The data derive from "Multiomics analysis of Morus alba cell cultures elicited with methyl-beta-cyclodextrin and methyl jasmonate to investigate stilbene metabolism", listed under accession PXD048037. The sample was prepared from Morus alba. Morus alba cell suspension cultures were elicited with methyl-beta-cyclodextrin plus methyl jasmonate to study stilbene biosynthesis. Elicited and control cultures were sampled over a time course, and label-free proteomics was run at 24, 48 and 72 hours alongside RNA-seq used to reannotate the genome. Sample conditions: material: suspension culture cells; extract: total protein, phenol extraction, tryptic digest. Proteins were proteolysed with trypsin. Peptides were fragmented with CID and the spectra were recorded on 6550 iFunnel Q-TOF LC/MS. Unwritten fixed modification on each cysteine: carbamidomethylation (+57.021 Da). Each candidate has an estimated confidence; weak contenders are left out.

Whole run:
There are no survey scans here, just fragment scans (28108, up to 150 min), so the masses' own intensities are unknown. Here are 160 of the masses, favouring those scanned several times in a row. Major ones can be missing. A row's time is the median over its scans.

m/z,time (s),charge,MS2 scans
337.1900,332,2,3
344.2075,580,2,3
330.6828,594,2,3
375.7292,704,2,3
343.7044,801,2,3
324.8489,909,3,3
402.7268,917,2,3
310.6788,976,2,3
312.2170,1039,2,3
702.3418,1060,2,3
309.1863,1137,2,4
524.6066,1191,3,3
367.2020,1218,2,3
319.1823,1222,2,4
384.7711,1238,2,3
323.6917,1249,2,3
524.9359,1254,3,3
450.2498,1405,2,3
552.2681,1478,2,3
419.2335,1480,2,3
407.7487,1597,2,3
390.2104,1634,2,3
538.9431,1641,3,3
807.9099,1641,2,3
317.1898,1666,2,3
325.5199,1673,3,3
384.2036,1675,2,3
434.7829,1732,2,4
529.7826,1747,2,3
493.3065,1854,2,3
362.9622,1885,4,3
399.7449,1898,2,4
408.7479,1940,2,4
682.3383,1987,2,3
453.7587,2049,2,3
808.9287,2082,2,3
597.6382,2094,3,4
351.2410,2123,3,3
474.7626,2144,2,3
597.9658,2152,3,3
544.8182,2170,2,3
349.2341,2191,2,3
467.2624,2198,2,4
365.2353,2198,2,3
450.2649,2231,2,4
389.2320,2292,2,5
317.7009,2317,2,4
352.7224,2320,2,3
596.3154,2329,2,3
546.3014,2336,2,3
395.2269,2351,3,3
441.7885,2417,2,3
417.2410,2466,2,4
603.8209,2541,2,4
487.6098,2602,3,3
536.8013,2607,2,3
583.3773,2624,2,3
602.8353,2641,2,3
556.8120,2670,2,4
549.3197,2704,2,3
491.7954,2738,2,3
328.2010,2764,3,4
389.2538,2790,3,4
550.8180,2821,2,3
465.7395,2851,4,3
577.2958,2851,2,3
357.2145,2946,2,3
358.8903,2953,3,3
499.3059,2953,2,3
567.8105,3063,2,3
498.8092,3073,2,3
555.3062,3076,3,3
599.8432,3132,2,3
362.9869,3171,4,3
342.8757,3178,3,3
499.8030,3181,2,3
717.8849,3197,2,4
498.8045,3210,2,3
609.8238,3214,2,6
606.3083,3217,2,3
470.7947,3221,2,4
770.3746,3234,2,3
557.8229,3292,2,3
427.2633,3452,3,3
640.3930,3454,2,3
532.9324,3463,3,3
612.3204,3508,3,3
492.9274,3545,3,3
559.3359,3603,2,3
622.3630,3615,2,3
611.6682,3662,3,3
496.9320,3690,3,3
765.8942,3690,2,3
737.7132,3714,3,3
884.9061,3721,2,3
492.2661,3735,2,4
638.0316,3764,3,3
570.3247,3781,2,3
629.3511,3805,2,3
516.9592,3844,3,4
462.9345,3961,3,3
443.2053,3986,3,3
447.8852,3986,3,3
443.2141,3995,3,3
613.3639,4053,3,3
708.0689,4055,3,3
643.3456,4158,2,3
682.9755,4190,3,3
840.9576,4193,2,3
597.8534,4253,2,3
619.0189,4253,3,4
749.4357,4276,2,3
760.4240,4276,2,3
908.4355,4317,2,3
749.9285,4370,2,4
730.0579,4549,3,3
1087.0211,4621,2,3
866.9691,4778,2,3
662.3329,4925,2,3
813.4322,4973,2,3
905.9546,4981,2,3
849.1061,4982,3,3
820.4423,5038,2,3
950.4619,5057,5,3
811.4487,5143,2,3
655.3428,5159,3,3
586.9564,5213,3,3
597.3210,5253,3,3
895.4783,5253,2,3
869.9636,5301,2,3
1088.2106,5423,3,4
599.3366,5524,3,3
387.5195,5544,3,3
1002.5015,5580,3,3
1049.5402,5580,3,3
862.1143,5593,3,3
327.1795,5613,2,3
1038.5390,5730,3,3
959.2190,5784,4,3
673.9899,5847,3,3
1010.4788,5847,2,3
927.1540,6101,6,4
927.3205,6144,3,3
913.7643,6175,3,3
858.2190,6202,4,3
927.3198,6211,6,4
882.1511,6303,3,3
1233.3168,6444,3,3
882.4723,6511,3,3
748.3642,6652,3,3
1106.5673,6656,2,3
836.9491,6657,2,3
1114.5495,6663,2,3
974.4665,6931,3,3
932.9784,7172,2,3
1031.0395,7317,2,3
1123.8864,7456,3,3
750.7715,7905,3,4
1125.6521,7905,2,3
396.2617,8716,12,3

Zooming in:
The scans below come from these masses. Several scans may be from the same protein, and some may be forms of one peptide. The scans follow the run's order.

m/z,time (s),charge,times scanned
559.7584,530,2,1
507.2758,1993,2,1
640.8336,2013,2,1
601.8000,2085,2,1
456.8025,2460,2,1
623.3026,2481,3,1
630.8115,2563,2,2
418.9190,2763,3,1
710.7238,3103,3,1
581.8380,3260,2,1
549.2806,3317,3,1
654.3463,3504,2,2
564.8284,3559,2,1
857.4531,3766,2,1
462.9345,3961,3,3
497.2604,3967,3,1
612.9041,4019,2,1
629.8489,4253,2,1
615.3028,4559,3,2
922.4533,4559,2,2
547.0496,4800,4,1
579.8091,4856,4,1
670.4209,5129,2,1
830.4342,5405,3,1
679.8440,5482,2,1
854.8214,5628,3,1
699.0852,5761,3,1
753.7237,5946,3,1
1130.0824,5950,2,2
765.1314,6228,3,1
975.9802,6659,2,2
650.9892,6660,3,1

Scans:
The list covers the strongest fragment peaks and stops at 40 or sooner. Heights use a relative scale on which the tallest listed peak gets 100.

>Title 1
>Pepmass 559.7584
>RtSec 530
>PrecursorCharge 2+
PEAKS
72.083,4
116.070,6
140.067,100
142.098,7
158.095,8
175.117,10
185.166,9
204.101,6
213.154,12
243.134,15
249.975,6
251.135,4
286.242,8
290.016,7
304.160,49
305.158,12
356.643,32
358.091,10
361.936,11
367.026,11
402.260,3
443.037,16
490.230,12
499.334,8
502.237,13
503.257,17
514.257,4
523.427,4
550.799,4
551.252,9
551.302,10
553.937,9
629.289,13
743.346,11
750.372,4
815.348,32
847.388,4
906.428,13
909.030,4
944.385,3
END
Top candidate: DRLEDADER (confident)
Marked peaks:
- y(1)-NH3, 158.095
- y(1), 175.117
- y(2), 304.160
- y(4), 490.230
- y(8)++, 502.237
- b(4), 514.257
- precursor-NH3++, 551.252
- b(5), 629.289
- b(7), 815.348
- y(7), 847.388
- b(8), 944.385

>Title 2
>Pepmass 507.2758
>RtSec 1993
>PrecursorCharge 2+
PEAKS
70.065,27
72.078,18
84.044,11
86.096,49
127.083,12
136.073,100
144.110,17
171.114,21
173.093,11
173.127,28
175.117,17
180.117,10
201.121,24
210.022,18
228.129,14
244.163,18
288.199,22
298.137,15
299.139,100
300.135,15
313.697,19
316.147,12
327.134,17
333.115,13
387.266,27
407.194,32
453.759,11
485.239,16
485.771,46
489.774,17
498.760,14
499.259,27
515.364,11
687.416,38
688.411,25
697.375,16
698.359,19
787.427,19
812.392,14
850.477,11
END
Top candidate: YYEK(+43.01)VLR (tentative)
Marked peaks:
- immonium V, 72.078
- immonium E-H2O, 84.044
- immonium L/I, 86.096
- immonium Y, 136.073
- y(1), 175.117
- y(2), 288.199
- a(2), 299.139
- b(2), 327.134
- y(3), 387.266
- precursor-NH3++, 498.760
- y(5), 687.416
- y(6), 850.477

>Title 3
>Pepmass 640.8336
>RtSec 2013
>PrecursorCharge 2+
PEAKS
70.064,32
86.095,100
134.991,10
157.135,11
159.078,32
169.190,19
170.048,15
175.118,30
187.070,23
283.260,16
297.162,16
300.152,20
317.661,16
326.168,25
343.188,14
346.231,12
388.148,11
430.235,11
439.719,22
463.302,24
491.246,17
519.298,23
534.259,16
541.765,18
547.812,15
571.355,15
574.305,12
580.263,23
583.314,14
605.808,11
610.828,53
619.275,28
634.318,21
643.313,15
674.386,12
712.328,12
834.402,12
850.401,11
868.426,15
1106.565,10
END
Top candidate: DALLAYDSTRR (confident)
Marked peaks:
- immonium L/I, 86.095
- a(2), 159.078
- y(1), 175.118
- b(2), 187.070
- b(3), 300.152
- y(5)++, 317.661
- y(4), 519.298
- y(9)++, 547.812
- y(10)-H2O++, 574.305
- y(10)++, 583.314
- y(5), 634.318
- y(7)-H2O, 850.401
- y(7), 868.426
- b(10), 1106.565

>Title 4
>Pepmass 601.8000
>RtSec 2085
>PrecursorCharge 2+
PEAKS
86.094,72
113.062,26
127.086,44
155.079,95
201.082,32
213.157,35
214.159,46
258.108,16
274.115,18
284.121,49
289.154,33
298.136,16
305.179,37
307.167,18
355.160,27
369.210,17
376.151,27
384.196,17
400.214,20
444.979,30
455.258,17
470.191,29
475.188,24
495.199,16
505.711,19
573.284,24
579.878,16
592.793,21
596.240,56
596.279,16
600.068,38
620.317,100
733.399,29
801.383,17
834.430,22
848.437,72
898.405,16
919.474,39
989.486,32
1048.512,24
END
Top candidate: GPEADISEVTGK (confident)
Marked peaks:
- immonium L/I, 86.094
- a(2), 127.086
- b(2), 155.079
- b(3), 284.121
- int. PEA, 298.136
- y(3), 305.179
- b(4), 355.160
- b(5), 470.191
- y(11)++, 573.284
- precursor-H2O++, 592.793
- y(6), 620.317
- y(7), 733.399
- y(8), 848.437
- b(9), 898.405
- y(9), 919.474
- y(10), 1048.512

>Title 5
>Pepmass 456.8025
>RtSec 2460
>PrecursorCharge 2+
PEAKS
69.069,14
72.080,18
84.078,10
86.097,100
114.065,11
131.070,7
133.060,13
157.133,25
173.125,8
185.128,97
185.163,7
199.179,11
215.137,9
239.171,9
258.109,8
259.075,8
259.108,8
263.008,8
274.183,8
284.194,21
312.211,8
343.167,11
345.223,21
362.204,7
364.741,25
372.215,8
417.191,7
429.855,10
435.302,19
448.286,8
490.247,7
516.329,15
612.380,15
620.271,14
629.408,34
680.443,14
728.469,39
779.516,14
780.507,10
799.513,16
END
Top candidate: IAVIK(+43.01)AVR (fairly confident)
Marked peaks:
- immonium V, 72.080
- immonium L/I, 86.097
- a(2), 157.133
- b(2), 185.128
- y(2), 274.183
- b(3), 284.194
- y(3), 345.223
- y(6)++, 364.741
- precursor-NH3++, 448.286
- y(4), 516.329
- y(5)-NH3, 612.380
- y(5), 629.408
- y(6), 728.469
- y(7), 799.513

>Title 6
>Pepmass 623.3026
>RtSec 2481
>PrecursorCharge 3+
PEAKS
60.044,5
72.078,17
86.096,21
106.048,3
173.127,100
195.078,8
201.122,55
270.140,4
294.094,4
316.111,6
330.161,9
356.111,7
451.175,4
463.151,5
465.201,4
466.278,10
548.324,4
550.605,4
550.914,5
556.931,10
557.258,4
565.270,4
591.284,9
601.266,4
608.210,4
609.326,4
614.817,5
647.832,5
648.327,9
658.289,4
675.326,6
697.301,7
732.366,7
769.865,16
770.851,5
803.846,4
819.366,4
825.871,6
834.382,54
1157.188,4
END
Top candidate: SIEEDIAYHATGDYRK (fairly confident)
Marked peaks:
- a(1), 60.044
- immonium L/I, 86.096
- a(2), 173.127
- b(2), 201.122
- b(3), 330.161
- y(3), 466.278
- b(10)++, 565.270
- y(10)++, 591.284
- y(11)++, 647.832
- y(13)++, 769.865
- y(14)-NH3++, 825.871
- y(14)++, 834.382

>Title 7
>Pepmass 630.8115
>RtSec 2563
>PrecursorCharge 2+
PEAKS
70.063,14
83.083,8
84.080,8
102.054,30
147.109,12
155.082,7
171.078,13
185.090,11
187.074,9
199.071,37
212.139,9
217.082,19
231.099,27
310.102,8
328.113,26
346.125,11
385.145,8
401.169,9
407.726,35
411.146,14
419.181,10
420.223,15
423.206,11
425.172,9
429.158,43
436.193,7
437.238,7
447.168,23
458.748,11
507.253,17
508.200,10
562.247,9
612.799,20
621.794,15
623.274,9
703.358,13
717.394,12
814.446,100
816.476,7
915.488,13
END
Top candidate: ESETPPLSSWK (confident)
Marked peaks:
- immonium P, 70.063
- immonium K-NH3, 84.080
- a(1), 102.054
- b(2)-H2O, 199.071
- b(2), 217.082
- int. ET, 231.099
- b(3)-H2O, 328.113
- b(3), 346.125
- y(7)++, 407.726
- y(3), 420.223
- b(4)-H2O, 429.158
- b(4), 447.168
- y(4), 507.253
- precursor-H2O++, 621.794
- b(6)-H2O, 623.274
- y(6), 717.394
- y(7), 814.446
- y(8), 915.488

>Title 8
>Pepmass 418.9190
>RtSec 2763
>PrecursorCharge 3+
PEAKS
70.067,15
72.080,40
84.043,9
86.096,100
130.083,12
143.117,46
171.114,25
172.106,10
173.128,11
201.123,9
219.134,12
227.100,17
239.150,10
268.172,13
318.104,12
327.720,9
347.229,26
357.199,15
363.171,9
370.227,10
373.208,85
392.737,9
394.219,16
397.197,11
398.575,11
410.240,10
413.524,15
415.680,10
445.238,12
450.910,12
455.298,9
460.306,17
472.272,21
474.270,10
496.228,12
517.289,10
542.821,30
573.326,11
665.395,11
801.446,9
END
Top candidate: AVIK(+43.01)NLTVPEK (fairly confident)
Marked peaks:
- immonium P, 70.067
- immonium V, 72.080
- immonium E-H2O, 84.043
- immonium L/I, 86.096
- a(2), 143.117
- b(2), 171.114
- int. TV-CO, 173.128
- int. TV, 201.123
- int. PE, 227.100
- y(3), 373.208
- b(4), 455.298
- y(4), 472.272
- y(9)++, 542.821
- y(5), 573.326
- b(6)-NH3, 665.395

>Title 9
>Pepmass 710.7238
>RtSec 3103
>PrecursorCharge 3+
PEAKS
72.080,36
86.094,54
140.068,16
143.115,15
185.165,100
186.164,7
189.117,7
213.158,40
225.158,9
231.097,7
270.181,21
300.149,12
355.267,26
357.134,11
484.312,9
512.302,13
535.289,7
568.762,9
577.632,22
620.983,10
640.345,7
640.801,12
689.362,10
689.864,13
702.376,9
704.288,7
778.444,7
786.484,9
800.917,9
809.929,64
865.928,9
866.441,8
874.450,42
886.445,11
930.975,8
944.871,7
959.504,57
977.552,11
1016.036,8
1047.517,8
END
Top candidate: VIGIEPTESNILSGGKPGPHK (fairly confident)
Marked peaks:
- immonium V, 72.080
- immonium L/I, 86.094
- a(2), 185.165
- b(2), 213.158
- int. TE, 231.097
- b(3), 270.181
- a(5), 484.312
- b(5), 512.302
- y(5), 535.289
- y(14)-NH3++, 702.376
- y(16)-H2O++, 800.917
- y(16)++, 809.929
- y(17)-NH3++, 865.928
- y(17)++, 874.450
- y(19)++, 959.504
- y(10), 977.552
- y(20)++, 1016.036

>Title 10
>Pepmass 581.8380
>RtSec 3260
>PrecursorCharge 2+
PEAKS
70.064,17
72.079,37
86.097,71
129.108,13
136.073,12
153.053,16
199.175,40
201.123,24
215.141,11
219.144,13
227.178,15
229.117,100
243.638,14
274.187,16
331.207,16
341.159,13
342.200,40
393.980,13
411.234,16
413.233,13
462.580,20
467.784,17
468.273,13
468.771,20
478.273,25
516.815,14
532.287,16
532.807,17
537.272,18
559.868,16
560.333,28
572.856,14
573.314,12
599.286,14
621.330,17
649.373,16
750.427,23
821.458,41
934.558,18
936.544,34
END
Top candidate: VELATK(+43.01)FGVR (fairly confident)
Marked peaks:
- immonium V, 72.079
- immonium L/I, 86.097
- a(2), 201.123
- b(2), 229.117
- y(2), 274.187
- y(3), 331.207
- b(3), 342.200
- y(7)++, 411.234
- b(4), 413.233
- y(4), 478.273
- y(9)++, 532.287
- precursor-NH3++, 573.314
- y(5), 649.373
- y(6), 750.427
- y(7), 821.458
- y(8), 934.558

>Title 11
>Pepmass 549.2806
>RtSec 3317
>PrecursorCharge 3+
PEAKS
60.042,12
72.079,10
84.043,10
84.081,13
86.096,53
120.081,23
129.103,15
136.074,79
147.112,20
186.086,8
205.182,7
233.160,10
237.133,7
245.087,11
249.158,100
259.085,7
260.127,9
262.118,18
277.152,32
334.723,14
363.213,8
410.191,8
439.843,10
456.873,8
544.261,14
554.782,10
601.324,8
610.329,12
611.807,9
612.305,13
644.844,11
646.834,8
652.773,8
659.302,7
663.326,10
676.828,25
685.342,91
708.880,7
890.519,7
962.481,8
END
Top candidate: YIFNFNSNEELKK (fairly confident)
Marked peaks:
- immonium E-H2O, 84.043
- immonium K-NH3, 84.081
- immonium L/I, 86.096
- immonium F, 120.081
- y(1)-H2O, 129.103
- immonium Y, 136.074
- y(1), 147.112
- a(2), 249.158
- int. FN, 262.118
- b(2), 277.152
- y(9)++, 554.782
- y(10)++, 611.807
- y(10)++ isotope, 612.305
- y(11)-NH3++, 676.828
- b(5), 685.342

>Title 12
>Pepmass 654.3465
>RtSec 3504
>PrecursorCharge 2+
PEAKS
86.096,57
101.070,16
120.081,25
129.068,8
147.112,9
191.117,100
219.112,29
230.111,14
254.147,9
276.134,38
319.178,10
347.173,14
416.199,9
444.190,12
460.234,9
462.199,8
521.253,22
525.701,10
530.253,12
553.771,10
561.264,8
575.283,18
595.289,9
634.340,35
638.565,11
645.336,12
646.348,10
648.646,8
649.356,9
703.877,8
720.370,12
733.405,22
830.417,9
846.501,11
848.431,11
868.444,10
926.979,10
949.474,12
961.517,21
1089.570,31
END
Top candidate: AFGADLVLTDSAK (confident)
Marked peaks:
- immonium L/I, 86.096
- immonium F, 120.081
- y(1), 147.112
- a(2), 191.117
- b(2), 219.112
- b(3), 276.134
- a(4), 319.178
- b(4), 347.173
- b(5)-H2O, 444.190
- b(5), 462.199
- y(5), 521.253
- b(6), 575.283
- y(6), 634.340
- precursor-H2O++, 645.336
- y(7), 733.405
- y(8), 846.501
- y(9), 961.517
- y(11), 1089.570

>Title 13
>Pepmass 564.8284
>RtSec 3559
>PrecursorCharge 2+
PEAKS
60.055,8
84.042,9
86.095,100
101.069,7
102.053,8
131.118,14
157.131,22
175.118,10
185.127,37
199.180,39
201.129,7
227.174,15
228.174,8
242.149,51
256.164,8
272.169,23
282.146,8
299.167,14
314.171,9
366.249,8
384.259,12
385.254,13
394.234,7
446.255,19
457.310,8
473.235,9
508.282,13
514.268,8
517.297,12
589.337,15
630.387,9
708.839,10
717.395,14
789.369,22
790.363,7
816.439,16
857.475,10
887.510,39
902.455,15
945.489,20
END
Top candidate: IQGIGAGFIPR (confident)
Marked peaks:
- immonium Q-NH3, 84.042
- immonium L/I, 86.095
- immonium Q, 101.069
- y(1), 175.118
- b(2), 242.149
- y(2), 272.169
- b(3)-NH3, 282.146
- b(3), 299.167
- y(3), 385.254
- b(4)-H2O, 394.234
- y(10)++, 508.282
- y(5), 589.337
- y(7), 717.395
- b(9), 857.475
- y(9), 887.510

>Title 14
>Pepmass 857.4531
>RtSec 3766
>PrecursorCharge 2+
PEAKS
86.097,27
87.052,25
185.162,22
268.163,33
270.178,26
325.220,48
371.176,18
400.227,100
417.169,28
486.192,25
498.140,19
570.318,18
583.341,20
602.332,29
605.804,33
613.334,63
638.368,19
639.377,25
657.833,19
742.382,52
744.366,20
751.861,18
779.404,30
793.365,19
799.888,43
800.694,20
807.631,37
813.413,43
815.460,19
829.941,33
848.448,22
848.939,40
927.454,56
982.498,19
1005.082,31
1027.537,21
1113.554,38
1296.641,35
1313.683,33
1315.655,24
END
Top candidate: VLGMSLSVNAEGGVPGAR (fairly confident)
Marked peaks:
- immonium L/I, 86.097
- a(2), 185.162
- b(3), 270.178
- y(4), 400.227
- y(7), 613.334
- y(8), 742.382
- y(9), 813.413
- precursor-H2O++, 848.448
- precursor-NH3++, 848.939
- y(10), 927.454
- y(12), 1113.554
- b(14)-H2O, 1296.641
- y(14), 1313.683

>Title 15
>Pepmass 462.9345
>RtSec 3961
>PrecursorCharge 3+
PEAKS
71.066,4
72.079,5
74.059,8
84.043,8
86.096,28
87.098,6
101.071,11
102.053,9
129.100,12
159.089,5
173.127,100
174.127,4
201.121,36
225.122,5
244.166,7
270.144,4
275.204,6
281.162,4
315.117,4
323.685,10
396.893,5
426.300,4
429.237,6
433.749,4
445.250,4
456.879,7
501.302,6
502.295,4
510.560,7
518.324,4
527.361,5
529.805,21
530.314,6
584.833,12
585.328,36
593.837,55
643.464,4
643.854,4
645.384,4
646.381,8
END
Top candidate: TVQGLIEELEKK (confident)
Marked peaks:
- immonium V, 72.079
- y(1)++, 74.059
- immonium E-H2O, 84.043
- immonium L/I, 86.096
- immonium L/I isotope, 87.098
- immonium Q, 101.071
- y(1)-H2O, 129.100
- a(2), 173.127
- b(2), 201.121
- y(2), 275.204
- y(5)++, 323.685
- y(8)++, 501.302
- y(9)++, 529.805
- y(10)-H2O++, 584.833
- y(10)-NH3++, 585.328
- y(10)++, 593.837
- y(5), 646.381

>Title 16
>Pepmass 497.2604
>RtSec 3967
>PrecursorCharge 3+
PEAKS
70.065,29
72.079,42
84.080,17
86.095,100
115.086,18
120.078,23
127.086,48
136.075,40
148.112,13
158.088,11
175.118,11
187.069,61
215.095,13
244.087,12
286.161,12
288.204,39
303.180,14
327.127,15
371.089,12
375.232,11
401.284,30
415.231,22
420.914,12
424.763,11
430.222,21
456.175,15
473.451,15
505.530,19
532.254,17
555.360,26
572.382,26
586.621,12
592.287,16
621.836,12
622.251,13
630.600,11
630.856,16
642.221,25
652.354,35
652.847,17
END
Top candidate: ADPNDEYLK(+43.01)LLR (fairly confident)
Marked peaks:
- immonium P, 70.065
- immonium L/I, 86.095
- immonium Y, 136.075
- y(1)-NH3, 158.088
- y(1), 175.118
- b(2), 187.069
- y(2), 288.204
- int. DPN, 327.127
- y(3), 401.284
- y(6)++, 424.763
- y(4)-NH3, 555.360
- y(4), 572.382
- b(6), 642.221
- y(10)++, 652.354

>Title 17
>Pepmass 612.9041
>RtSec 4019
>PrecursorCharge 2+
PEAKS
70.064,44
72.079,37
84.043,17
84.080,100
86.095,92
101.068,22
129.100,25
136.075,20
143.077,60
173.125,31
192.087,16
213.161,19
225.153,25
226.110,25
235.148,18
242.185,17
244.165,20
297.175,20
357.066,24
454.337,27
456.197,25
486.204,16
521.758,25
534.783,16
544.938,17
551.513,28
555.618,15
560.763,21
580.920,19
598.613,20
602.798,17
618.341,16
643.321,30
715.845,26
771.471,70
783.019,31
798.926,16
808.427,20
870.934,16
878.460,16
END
Top candidate: KLLVPLVSSLR (tentative)
Marked peaks:
- immonium P, 70.064
- immonium V, 72.079
- immonium K-NH3, 84.080
- immonium L/I, 86.095
- b(2), 242.185
- b(4), 454.337
- y(7), 771.471

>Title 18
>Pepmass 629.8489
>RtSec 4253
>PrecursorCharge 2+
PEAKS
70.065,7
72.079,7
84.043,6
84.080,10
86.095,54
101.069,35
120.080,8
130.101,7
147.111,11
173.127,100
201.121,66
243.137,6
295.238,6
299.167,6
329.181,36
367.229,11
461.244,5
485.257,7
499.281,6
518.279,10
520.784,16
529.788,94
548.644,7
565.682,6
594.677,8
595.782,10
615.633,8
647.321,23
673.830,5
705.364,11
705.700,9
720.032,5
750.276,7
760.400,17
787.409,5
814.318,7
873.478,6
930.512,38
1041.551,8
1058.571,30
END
Compared with scan 15, the neutral mass is about 128.10 Da lighter. The peaks in common include that scan's b(2). Shifted by that mass, divided by the ion's charge: that scan's y(2) to 147.111 (y(1) here), y(5) to 518.279 (y(4) here), y(10)++ to 529.788 (y(9)++ here).
Top candidate: TVQGLIEELEK (confident)
Marked peaks:
- immonium V, 72.079
- immonium E-H2O, 84.043
- immonium K-NH3, 84.080
- immonium L/I, 86.095
- immonium Q, 101.069
- y(1), 147.111
- a(2), 173.127
- b(2), 201.121
- int. QGL, 299.167
- b(3), 329.181
- int. LIEE, 485.257
- b(5), 499.281
- y(4), 518.279
- y(9)-H2O++, 520.784
- y(9)++, 529.788
- y(5), 647.321
- y(6), 760.400
- y(7), 873.478
- y(8), 930.512
- y(9)-NH3, 1041.551
- y(9), 1058.571

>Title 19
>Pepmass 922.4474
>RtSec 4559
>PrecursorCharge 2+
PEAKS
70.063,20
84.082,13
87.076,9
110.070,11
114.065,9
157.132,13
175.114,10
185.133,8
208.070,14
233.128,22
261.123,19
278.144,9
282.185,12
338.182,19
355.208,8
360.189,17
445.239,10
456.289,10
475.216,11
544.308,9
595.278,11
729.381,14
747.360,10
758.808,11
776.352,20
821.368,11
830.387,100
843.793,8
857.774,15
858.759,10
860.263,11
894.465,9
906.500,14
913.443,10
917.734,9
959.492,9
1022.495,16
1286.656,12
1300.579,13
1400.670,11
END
Top candidate: ALPYVDYVFGNETEAR (fairly confident)
Marked peaks:
- immonium P, 70.063
- a(2), 157.132
- int. PY-CO, 233.128
- int. PY, 261.123
- b(3), 282.185
- int. PYV, 360.189
- b(4), 445.239
- int. PYVD, 475.216
- b(5), 544.308
- y(7), 776.352
- y(14)-H2O++, 821.368
- y(14)++, 830.387
- precursor-H2O++, 913.443
- y(9), 1022.495
- y(11), 1300.579

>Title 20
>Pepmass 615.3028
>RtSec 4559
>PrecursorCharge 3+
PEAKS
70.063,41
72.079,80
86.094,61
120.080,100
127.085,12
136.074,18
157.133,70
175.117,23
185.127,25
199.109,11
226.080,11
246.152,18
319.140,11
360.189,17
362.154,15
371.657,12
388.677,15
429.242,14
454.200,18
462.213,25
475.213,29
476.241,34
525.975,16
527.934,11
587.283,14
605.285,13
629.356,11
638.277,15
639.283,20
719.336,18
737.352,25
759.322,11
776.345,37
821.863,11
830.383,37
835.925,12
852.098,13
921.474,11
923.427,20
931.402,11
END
Top candidate: ALPYVDYVFGNETEAR (confident)
Marked peaks:
- immonium P, 70.063
- immonium V, 72.079
- immonium L/I, 86.094
- immonium F, 120.080
- immonium Y, 136.074
- a(2), 157.133
- y(1), 175.117
- b(2), 185.127
- y(2), 246.152
- int. FGN, 319.140
- int. PYV, 360.189
- y(7)++, 388.677
- y(8)++, 462.213
- int. PYVD, 475.213
- y(4), 476.241
- y(5)-H2O, 587.283
- y(5), 605.285
- int. PYVDY, 638.277
- y(6), 719.336
- y(7)-NH3, 759.322
- y(7), 776.345
- y(14)-NH3++, 821.863
- y(14)++, 830.383
- b(8), 921.474
- y(8), 923.427

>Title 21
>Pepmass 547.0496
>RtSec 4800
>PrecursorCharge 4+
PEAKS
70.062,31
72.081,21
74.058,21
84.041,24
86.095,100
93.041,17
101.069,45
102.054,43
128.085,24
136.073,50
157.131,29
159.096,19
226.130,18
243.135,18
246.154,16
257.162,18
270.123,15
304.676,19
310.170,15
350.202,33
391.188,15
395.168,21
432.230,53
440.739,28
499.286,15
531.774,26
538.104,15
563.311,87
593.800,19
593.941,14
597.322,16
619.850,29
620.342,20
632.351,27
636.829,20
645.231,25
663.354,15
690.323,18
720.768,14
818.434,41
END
Top candidate: AHAVHPITAVQLEWSLWAR (fairly confident)
Marked peaks:
- immonium P, 70.062
- immonium V, 72.081
- immonium L/I, 86.095
- immonium Q, 101.069
- immonium E, 102.054
- int. LE, 243.135
- y(2), 246.154
- y(3), 432.230
- b(9)-H2O++, 440.739
- b(10)++, 499.286
- b(11)++, 563.311
- b(12)++, 619.850
- y(5), 632.351
- y(6), 818.434

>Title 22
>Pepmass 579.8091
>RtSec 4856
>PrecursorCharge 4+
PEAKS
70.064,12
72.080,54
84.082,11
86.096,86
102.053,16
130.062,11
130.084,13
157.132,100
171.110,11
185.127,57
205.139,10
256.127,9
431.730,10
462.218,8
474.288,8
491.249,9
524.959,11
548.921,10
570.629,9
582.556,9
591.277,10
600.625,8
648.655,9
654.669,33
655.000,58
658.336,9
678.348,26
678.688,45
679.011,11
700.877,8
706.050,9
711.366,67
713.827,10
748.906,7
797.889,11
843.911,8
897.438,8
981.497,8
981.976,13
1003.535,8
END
Top candidate: unidentified

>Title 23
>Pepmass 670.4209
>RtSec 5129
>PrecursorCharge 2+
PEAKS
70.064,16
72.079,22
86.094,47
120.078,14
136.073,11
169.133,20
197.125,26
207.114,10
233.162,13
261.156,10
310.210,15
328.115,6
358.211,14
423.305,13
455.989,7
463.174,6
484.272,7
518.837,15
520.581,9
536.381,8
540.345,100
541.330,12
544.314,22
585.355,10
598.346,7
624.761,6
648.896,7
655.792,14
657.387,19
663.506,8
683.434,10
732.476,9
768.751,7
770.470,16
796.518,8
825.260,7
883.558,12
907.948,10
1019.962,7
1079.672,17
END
Top candidate: LFPVILLPK(+43.01)EK (tentative); or LFPVILLPKEK(+43.01) (doubtful)
Same sequence; the site is what is uncertain.
Marked peaks for the leading candidate:
- immonium P, 70.064
- immonium V, 72.079
- immonium L/I, 86.094
- immonium F, 120.078
- int. PV-CO, 169.133
- int. PV, 197.125
- a(2), 233.162
- b(2), 261.156
- int. PVI, 310.210
- b(3), 358.211
- y(9)++, 540.345
- y(4), 544.314
- y(5), 657.387
- b(6), 683.434
- y(6), 770.470
- b(7), 796.518
- y(7), 883.558
- y(9), 1079.672

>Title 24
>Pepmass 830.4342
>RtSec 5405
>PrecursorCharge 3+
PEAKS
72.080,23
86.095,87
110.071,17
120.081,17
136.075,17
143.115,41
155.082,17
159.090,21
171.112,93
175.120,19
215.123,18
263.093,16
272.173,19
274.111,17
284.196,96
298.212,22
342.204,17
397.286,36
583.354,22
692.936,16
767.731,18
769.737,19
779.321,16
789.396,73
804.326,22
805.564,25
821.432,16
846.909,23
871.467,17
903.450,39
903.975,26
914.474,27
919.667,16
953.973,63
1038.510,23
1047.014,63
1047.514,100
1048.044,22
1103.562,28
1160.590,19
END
Top candidate: AVLLWTLDPAERDALLAYDSTR (fairly confident)
Marked peaks:
- immonium V, 72.080
- immonium L/I, 86.095
- immonium Y, 136.075
- a(2), 143.115
- immonium W, 159.090
- b(2), 171.112
- y(1), 175.120
- b(3), 284.196
- int. ALL, 298.212
- b(5), 583.354
- y(14)++, 789.396
- y(15)++, 846.909
- y(16)++, 903.450
- y(17)++, 953.973
- y(18)-NH3++, 1038.510
- y(18)++, 1047.014
- y(18)++ isotope, 1047.514
- y(19)++, 1103.562

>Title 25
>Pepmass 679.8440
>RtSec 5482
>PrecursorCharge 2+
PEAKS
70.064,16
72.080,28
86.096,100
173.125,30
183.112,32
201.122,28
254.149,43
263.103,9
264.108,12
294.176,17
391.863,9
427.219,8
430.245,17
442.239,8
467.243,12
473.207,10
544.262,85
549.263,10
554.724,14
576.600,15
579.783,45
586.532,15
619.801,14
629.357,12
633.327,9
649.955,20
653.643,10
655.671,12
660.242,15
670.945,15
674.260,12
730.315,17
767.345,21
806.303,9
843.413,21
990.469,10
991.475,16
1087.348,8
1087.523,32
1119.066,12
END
Top candidate: LSAPFICEFFK (confident)
Marked peaks:
- immonium P, 70.064
- immonium L/I, 86.096
- a(2), 173.125
- b(2)-H2O, 183.112
- b(2), 201.122
- b(3)-H2O, 254.149
- y(2), 294.176
- y(8)++, 544.262
- y(9)++, 579.783
- b(6), 629.357
- y(5), 730.315
- y(6), 843.413
- y(7), 990.469
- y(8), 1087.523

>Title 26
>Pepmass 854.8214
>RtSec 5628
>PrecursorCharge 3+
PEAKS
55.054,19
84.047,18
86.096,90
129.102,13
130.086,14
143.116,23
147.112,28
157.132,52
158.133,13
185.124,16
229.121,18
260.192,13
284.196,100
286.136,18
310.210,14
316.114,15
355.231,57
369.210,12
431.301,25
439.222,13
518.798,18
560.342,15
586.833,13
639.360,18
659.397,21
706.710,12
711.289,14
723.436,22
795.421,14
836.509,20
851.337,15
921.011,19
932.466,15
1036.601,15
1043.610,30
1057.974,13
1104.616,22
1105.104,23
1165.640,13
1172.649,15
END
Top candidate: ALVAPASLIAQNAGIEGEVVVEK(+43.01)IK (tentative)
Marked peaks:
- immonium L/I, 86.096
- y(1)-H2O, 129.102
- y(1)-NH3, 130.086
- y(1), 147.112
- a(2), 157.132
- y(2), 260.192
- b(3), 284.196
- int. GEV, 286.136
- int. EGE, 316.114
- b(4), 355.231
- int. PASL, 369.210
- y(3), 431.301
- y(4), 560.342
- y(10)++, 586.833
- y(5), 659.397
- b(8), 723.436
- b(9), 836.509
- y(9), 1043.610
- y(21)++, 1104.616
- y(10), 1172.649

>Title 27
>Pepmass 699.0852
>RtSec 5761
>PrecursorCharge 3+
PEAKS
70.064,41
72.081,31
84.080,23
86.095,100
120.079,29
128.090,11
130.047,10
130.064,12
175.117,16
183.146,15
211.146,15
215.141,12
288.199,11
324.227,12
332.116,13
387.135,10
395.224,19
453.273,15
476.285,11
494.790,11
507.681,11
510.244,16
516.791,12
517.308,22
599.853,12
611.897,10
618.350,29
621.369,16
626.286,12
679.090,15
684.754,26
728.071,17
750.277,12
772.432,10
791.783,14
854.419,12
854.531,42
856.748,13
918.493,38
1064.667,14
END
Top candidate: ISAIKDIIPLLEK(+43.01)TTQLR (tentative)
Marked peaks:
- immonium P, 70.064
- immonium K-NH3, 84.080
- immonium L/I, 86.095
- y(1), 175.117
- y(2), 288.199
- int. IIP, 324.227
- y(6)++, 395.224
- y(4), 517.308
- y(5), 618.350
- y(10)++, 621.369
- y(6)-NH3, 772.432
- b(8), 854.531
- y(7), 918.493
- b(10), 1064.667

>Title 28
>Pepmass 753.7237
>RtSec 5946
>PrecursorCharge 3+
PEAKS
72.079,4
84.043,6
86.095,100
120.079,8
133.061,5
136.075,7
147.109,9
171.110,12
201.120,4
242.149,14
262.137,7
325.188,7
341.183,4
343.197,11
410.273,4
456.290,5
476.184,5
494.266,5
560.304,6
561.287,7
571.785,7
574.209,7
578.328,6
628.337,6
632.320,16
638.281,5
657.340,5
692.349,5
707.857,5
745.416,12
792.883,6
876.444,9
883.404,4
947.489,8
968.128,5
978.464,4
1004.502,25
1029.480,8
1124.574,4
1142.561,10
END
Top candidate: AVATISAGNDELIGAMIADAIDK (confident)
Marked peaks:
- immonium V, 72.079
- immonium E-H2O, 84.043
- immonium L/I, 86.095
- y(1), 147.109
- b(2), 171.110
- int. IS, 201.120
- b(3), 242.149
- y(2), 262.137
- b(4)-H2O, 325.188
- b(4), 343.197
- b(5), 456.290
- y(5), 561.287
- y(6), 632.320
- y(7), 745.416
- y(8), 876.444
- b(10)-NH3, 883.404
- y(9), 947.489
- y(10), 1004.502
- b(11), 1029.480
- b(12)-H2O, 1124.574
- b(12), 1142.561

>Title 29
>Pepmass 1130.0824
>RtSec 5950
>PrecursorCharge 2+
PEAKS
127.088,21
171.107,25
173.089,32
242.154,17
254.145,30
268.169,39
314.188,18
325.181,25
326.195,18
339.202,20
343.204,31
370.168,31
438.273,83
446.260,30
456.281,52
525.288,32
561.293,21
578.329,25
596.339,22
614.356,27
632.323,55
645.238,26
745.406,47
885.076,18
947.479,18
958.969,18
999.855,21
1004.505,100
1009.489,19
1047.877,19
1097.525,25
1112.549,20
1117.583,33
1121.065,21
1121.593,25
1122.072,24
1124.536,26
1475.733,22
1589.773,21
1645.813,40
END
The same neutral mass as scan 28, at another charge and at about the same time. Recurring here: that scan's b(3), b(5), y(5), y(6), y(7), y(9) and y(10).
Top candidate: AVATISAGNDELIGAMIADAIDK (confident)
Marked peaks:
- b(3), 242.154
- b(4)-H2O, 325.181
- b(5)-H2O, 438.273
- y(4), 446.260
- b(5), 456.281
- y(5), 561.293
- b(7)-H2O, 596.339
- b(7), 614.356
- y(6), 632.323
- y(7), 745.406
- y(9), 947.479
- y(19)++, 958.969
- y(10), 1004.505
- y(11), 1117.583
- precursor-H2O++, 1121.065
- b(12)-H2O, 1124.536
- y(16), 1645.813

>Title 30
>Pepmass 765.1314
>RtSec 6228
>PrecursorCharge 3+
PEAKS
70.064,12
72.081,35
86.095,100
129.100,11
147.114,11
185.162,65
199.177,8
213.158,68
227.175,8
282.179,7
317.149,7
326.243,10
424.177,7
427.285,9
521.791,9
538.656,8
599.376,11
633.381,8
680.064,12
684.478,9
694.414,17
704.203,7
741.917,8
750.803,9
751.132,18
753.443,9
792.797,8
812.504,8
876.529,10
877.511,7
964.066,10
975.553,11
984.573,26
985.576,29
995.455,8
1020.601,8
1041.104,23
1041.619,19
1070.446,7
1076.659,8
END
Top candidate: VLITDQK(+43.01)ISAIKDIIPLLEK (doubtful)
Marked peaks:
- immonium P, 70.064
- immonium V, 72.081
- immonium L/I, 86.095
- y(1)-H2O, 129.100
- y(1), 147.114
- a(2), 185.162
- b(2), 213.158
- int. LI, 227.175
- b(3), 326.243
- b(4), 427.285
- y(5), 599.376
- y(18)+++, 694.414
- y(14)++, 812.504
- y(15)++, 876.529
- y(17)-H2O++, 975.553
- y(17)++, 984.573
- y(18)++, 1041.104

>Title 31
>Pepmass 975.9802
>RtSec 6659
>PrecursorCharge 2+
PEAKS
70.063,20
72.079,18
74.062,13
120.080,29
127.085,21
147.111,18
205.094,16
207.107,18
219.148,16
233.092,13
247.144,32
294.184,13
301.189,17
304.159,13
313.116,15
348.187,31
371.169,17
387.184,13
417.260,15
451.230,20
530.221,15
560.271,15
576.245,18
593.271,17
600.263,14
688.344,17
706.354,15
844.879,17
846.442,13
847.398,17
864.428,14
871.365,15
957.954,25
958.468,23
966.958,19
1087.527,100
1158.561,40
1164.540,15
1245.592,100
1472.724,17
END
Top candidate: VFTMNLSAPFICEFFK (confident)
Marked peaks:
- immonium P, 70.063
- immonium V, 72.079
- immonium F, 120.080
- y(1), 147.111
- a(2), 219.148
- b(2), 247.144
- y(2), 294.184
- b(3), 348.187
- b(5)-NH3, 576.245
- b(5), 593.271
- b(6)-H2O, 688.344
- b(6), 706.354
- b(8)-NH3, 847.398
- b(8), 864.428
- precursor-H2O++, 966.958
- y(8), 1087.527
- y(9), 1158.561
- y(10), 1245.592
- y(12), 1472.724

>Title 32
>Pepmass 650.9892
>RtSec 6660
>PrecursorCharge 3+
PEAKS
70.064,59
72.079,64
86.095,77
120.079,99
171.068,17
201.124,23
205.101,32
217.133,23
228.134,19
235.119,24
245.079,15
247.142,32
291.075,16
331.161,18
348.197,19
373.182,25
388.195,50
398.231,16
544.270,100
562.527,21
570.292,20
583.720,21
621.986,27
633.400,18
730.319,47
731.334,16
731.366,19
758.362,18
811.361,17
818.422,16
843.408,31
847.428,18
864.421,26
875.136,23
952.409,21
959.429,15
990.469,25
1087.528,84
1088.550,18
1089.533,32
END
Same neutral mass as scan 31, at another charge and at about the same time. Recurring here: scan 31's b(2), b(8) and y(8).
Top candidate: VFTMNLSAPFICEFFK (fairly confident)
Marked peaks:
- immonium P, 70.064
- immonium V, 72.079
- immonium L/I, 86.095
- immonium F, 120.079
- int. LS, 201.124
- int. NL, 228.134
- b(2), 247.142
- b(3), 348.197
- y(8)++, 544.270
- y(4), 570.292
- y(5), 730.319
- y(6), 843.408
- b(8), 864.421
- y(7), 990.469
- y(8), 1087.528

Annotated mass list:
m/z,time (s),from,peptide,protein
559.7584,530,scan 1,DRLEDADER,RuBisCO large subunit-binding protein subunit alpha (W9SAI5)
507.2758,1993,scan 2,YYEK(+43.01)VLR (uncertain),"Annexin (W9QYY2), if the peptide is right"
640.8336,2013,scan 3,DALLAYDSTRR,Annexin (W9QYY2)
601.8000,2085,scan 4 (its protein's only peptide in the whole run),GPEADISEVTGK,Signal recognition particle 9 kDa protein (W9S0N8) (rests on one peptide)
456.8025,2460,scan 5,IAVIK(+43.01)AVR,50S ribosomal protein L12-1 (W9SPV7)
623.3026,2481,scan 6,SIEEDIAYHATGDYRK,Annexin (W9QYY2)
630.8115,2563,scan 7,ESETPPLSSWK,NADP-dependent oxidoreductase domain-containing protein (W9QJ44)
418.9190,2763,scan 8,AVIK(+43.01)NLTVPEK,Annexin (W9QYY2)
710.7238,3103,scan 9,VIGIEPTESNILSGGKPGPHK,Cysteine synthase (W9RQQ6)
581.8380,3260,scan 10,VELATK(+43.01)FGVR,NADP-dependent oxidoreductase domain-containing protein (W9QJ44)
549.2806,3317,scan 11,YIFNFNSNEELKK,NADH:ubiquinone oxidoreductase intermediate-associated protein 30 domain-containing protein (W9RRQ8)
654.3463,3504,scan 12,AFGADLVLTDSAK,Cysteine synthase (W9RQQ6)
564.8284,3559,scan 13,IQGIGAGFIPR,Cysteine synthase (W9RQQ6)
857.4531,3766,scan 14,VLGMSLSVNAEGGVPGAR,NADH:ubiquinone oxidoreductase intermediate-associated protein 30 domain-containing protein (W9RRQ8)
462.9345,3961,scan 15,TVQGLIEELEKK,RuBisCO large subunit-binding protein subunit alpha (W9SAI5)
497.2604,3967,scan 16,ADPNDEYLK(+43.01)LLR,Annexin (W9QYY2)
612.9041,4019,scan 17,KLLVPLVSSLR (uncertain),"Annexin (W9QYY2), if the peptide is right"
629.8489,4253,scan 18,TVQGLIEELEK,RuBisCO large subunit-binding protein subunit alpha (W9SAI5)
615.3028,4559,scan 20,ALPYVDYVFGNETEAR,Adenosine kinase (W9SI26)
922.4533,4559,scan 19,ALPYVDYVFGNETEAR,Adenosine kinase (W9SI26)
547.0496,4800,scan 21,AHAVHPITAVQLEWSLWAR,NADP-dependent oxidoreductase domain-containing protein (W9QJ44)
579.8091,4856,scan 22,unknown,-
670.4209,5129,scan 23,LFPVILLPK(+43.01)EK (site uncertain),Adenosine kinase (W9SI26)
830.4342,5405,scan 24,AVLLWTLDPAERDALLAYDSTR,Annexin (W9QYY2)
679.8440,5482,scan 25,LSAPFICEFFK,Adenosine kinase (W9SI26)
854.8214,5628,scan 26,ALVAPASLIAQNAGIEGEVVVEK(+43.01)IK (only a guess),"RuBisCO large subunit-binding protein subunit alpha (W9SAI5), if the peptide is right"
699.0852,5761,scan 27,ISAIKDIIPLLEK(+43.01)TTQLR (only a guess),"RuBisCO large subunit-binding protein subunit alpha (W9SAI5), if the peptide is right"
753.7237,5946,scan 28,AVATISAGNDELIGAMIADAIDK,RuBisCO large subunit-binding protein subunit alpha (W9SAI5)
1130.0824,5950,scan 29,AVATISAGNDELIGAMIADAIDK,RuBisCO large subunit-binding protein subunit alpha (W9SAI5)
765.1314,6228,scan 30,VLITDQK(+43.01)ISAIKDIIPLLEK (only a guess),"RuBisCO large subunit-binding protein subunit alpha (W9SAI5), if the peptide is right"
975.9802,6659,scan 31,VFTMNLSAPFICEFFK,Adenosine kinase (W9SI26)
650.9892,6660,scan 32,VFTMNLSAPFICEFFK,Adenosine kinase (W9SI26)

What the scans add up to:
- Scans 1, 15, 18, 28 and 29: 4 peptides of RuBisCO large subunit-binding protein subunit alpha (L484_007494, W9SAI5, Morus notabilis). These scans cover residues 166-177, 189-211 and 474-482 of its 585 residues. Scans 26, 27 and 30 may belong here too.
- Scans 3, 6, 8, 16 and 24: 5 peptides of Annexin (L484_022108, W9QYY2, Morus notabilis). These scans cover residues 76-98, 132-147 and 222-244 of its 316 residues. Scans 2 and 17 may belong here too.
- Scans 7, 10 and 21: 3 peptides of NADP-dependent oxidoreductase domain-containing protein (L484_022319, W9QJ44, Morus notabilis). These scans cover residues 84-93, 171-189 and 332-342 of its 344 residues.
- Scans 9, 12 and 13: 3 peptides of Cysteine synthase (L484_020384, W9RQQ6, Morus notabilis). These scans cover residues 187-199 and 278-309 of its 414 residues.
- Scans 11 and 14: 2 peptides of NADH:ubiquinone oxidoreductase intermediate-associated protein 30 domain-containing protein (L484_007120, W9RRQ8, Morus notabilis). These scans cover residues 108-120 and 264-281 of its 300 residues.
- Scans 19, 20, 23, 25, 31 and 32: 4 peptides of Adenosine kinase (L484_013051, W9SI26, Morus notabilis). These scans cover residues 188-203, 209-224 and 277-287 of its 341 residues.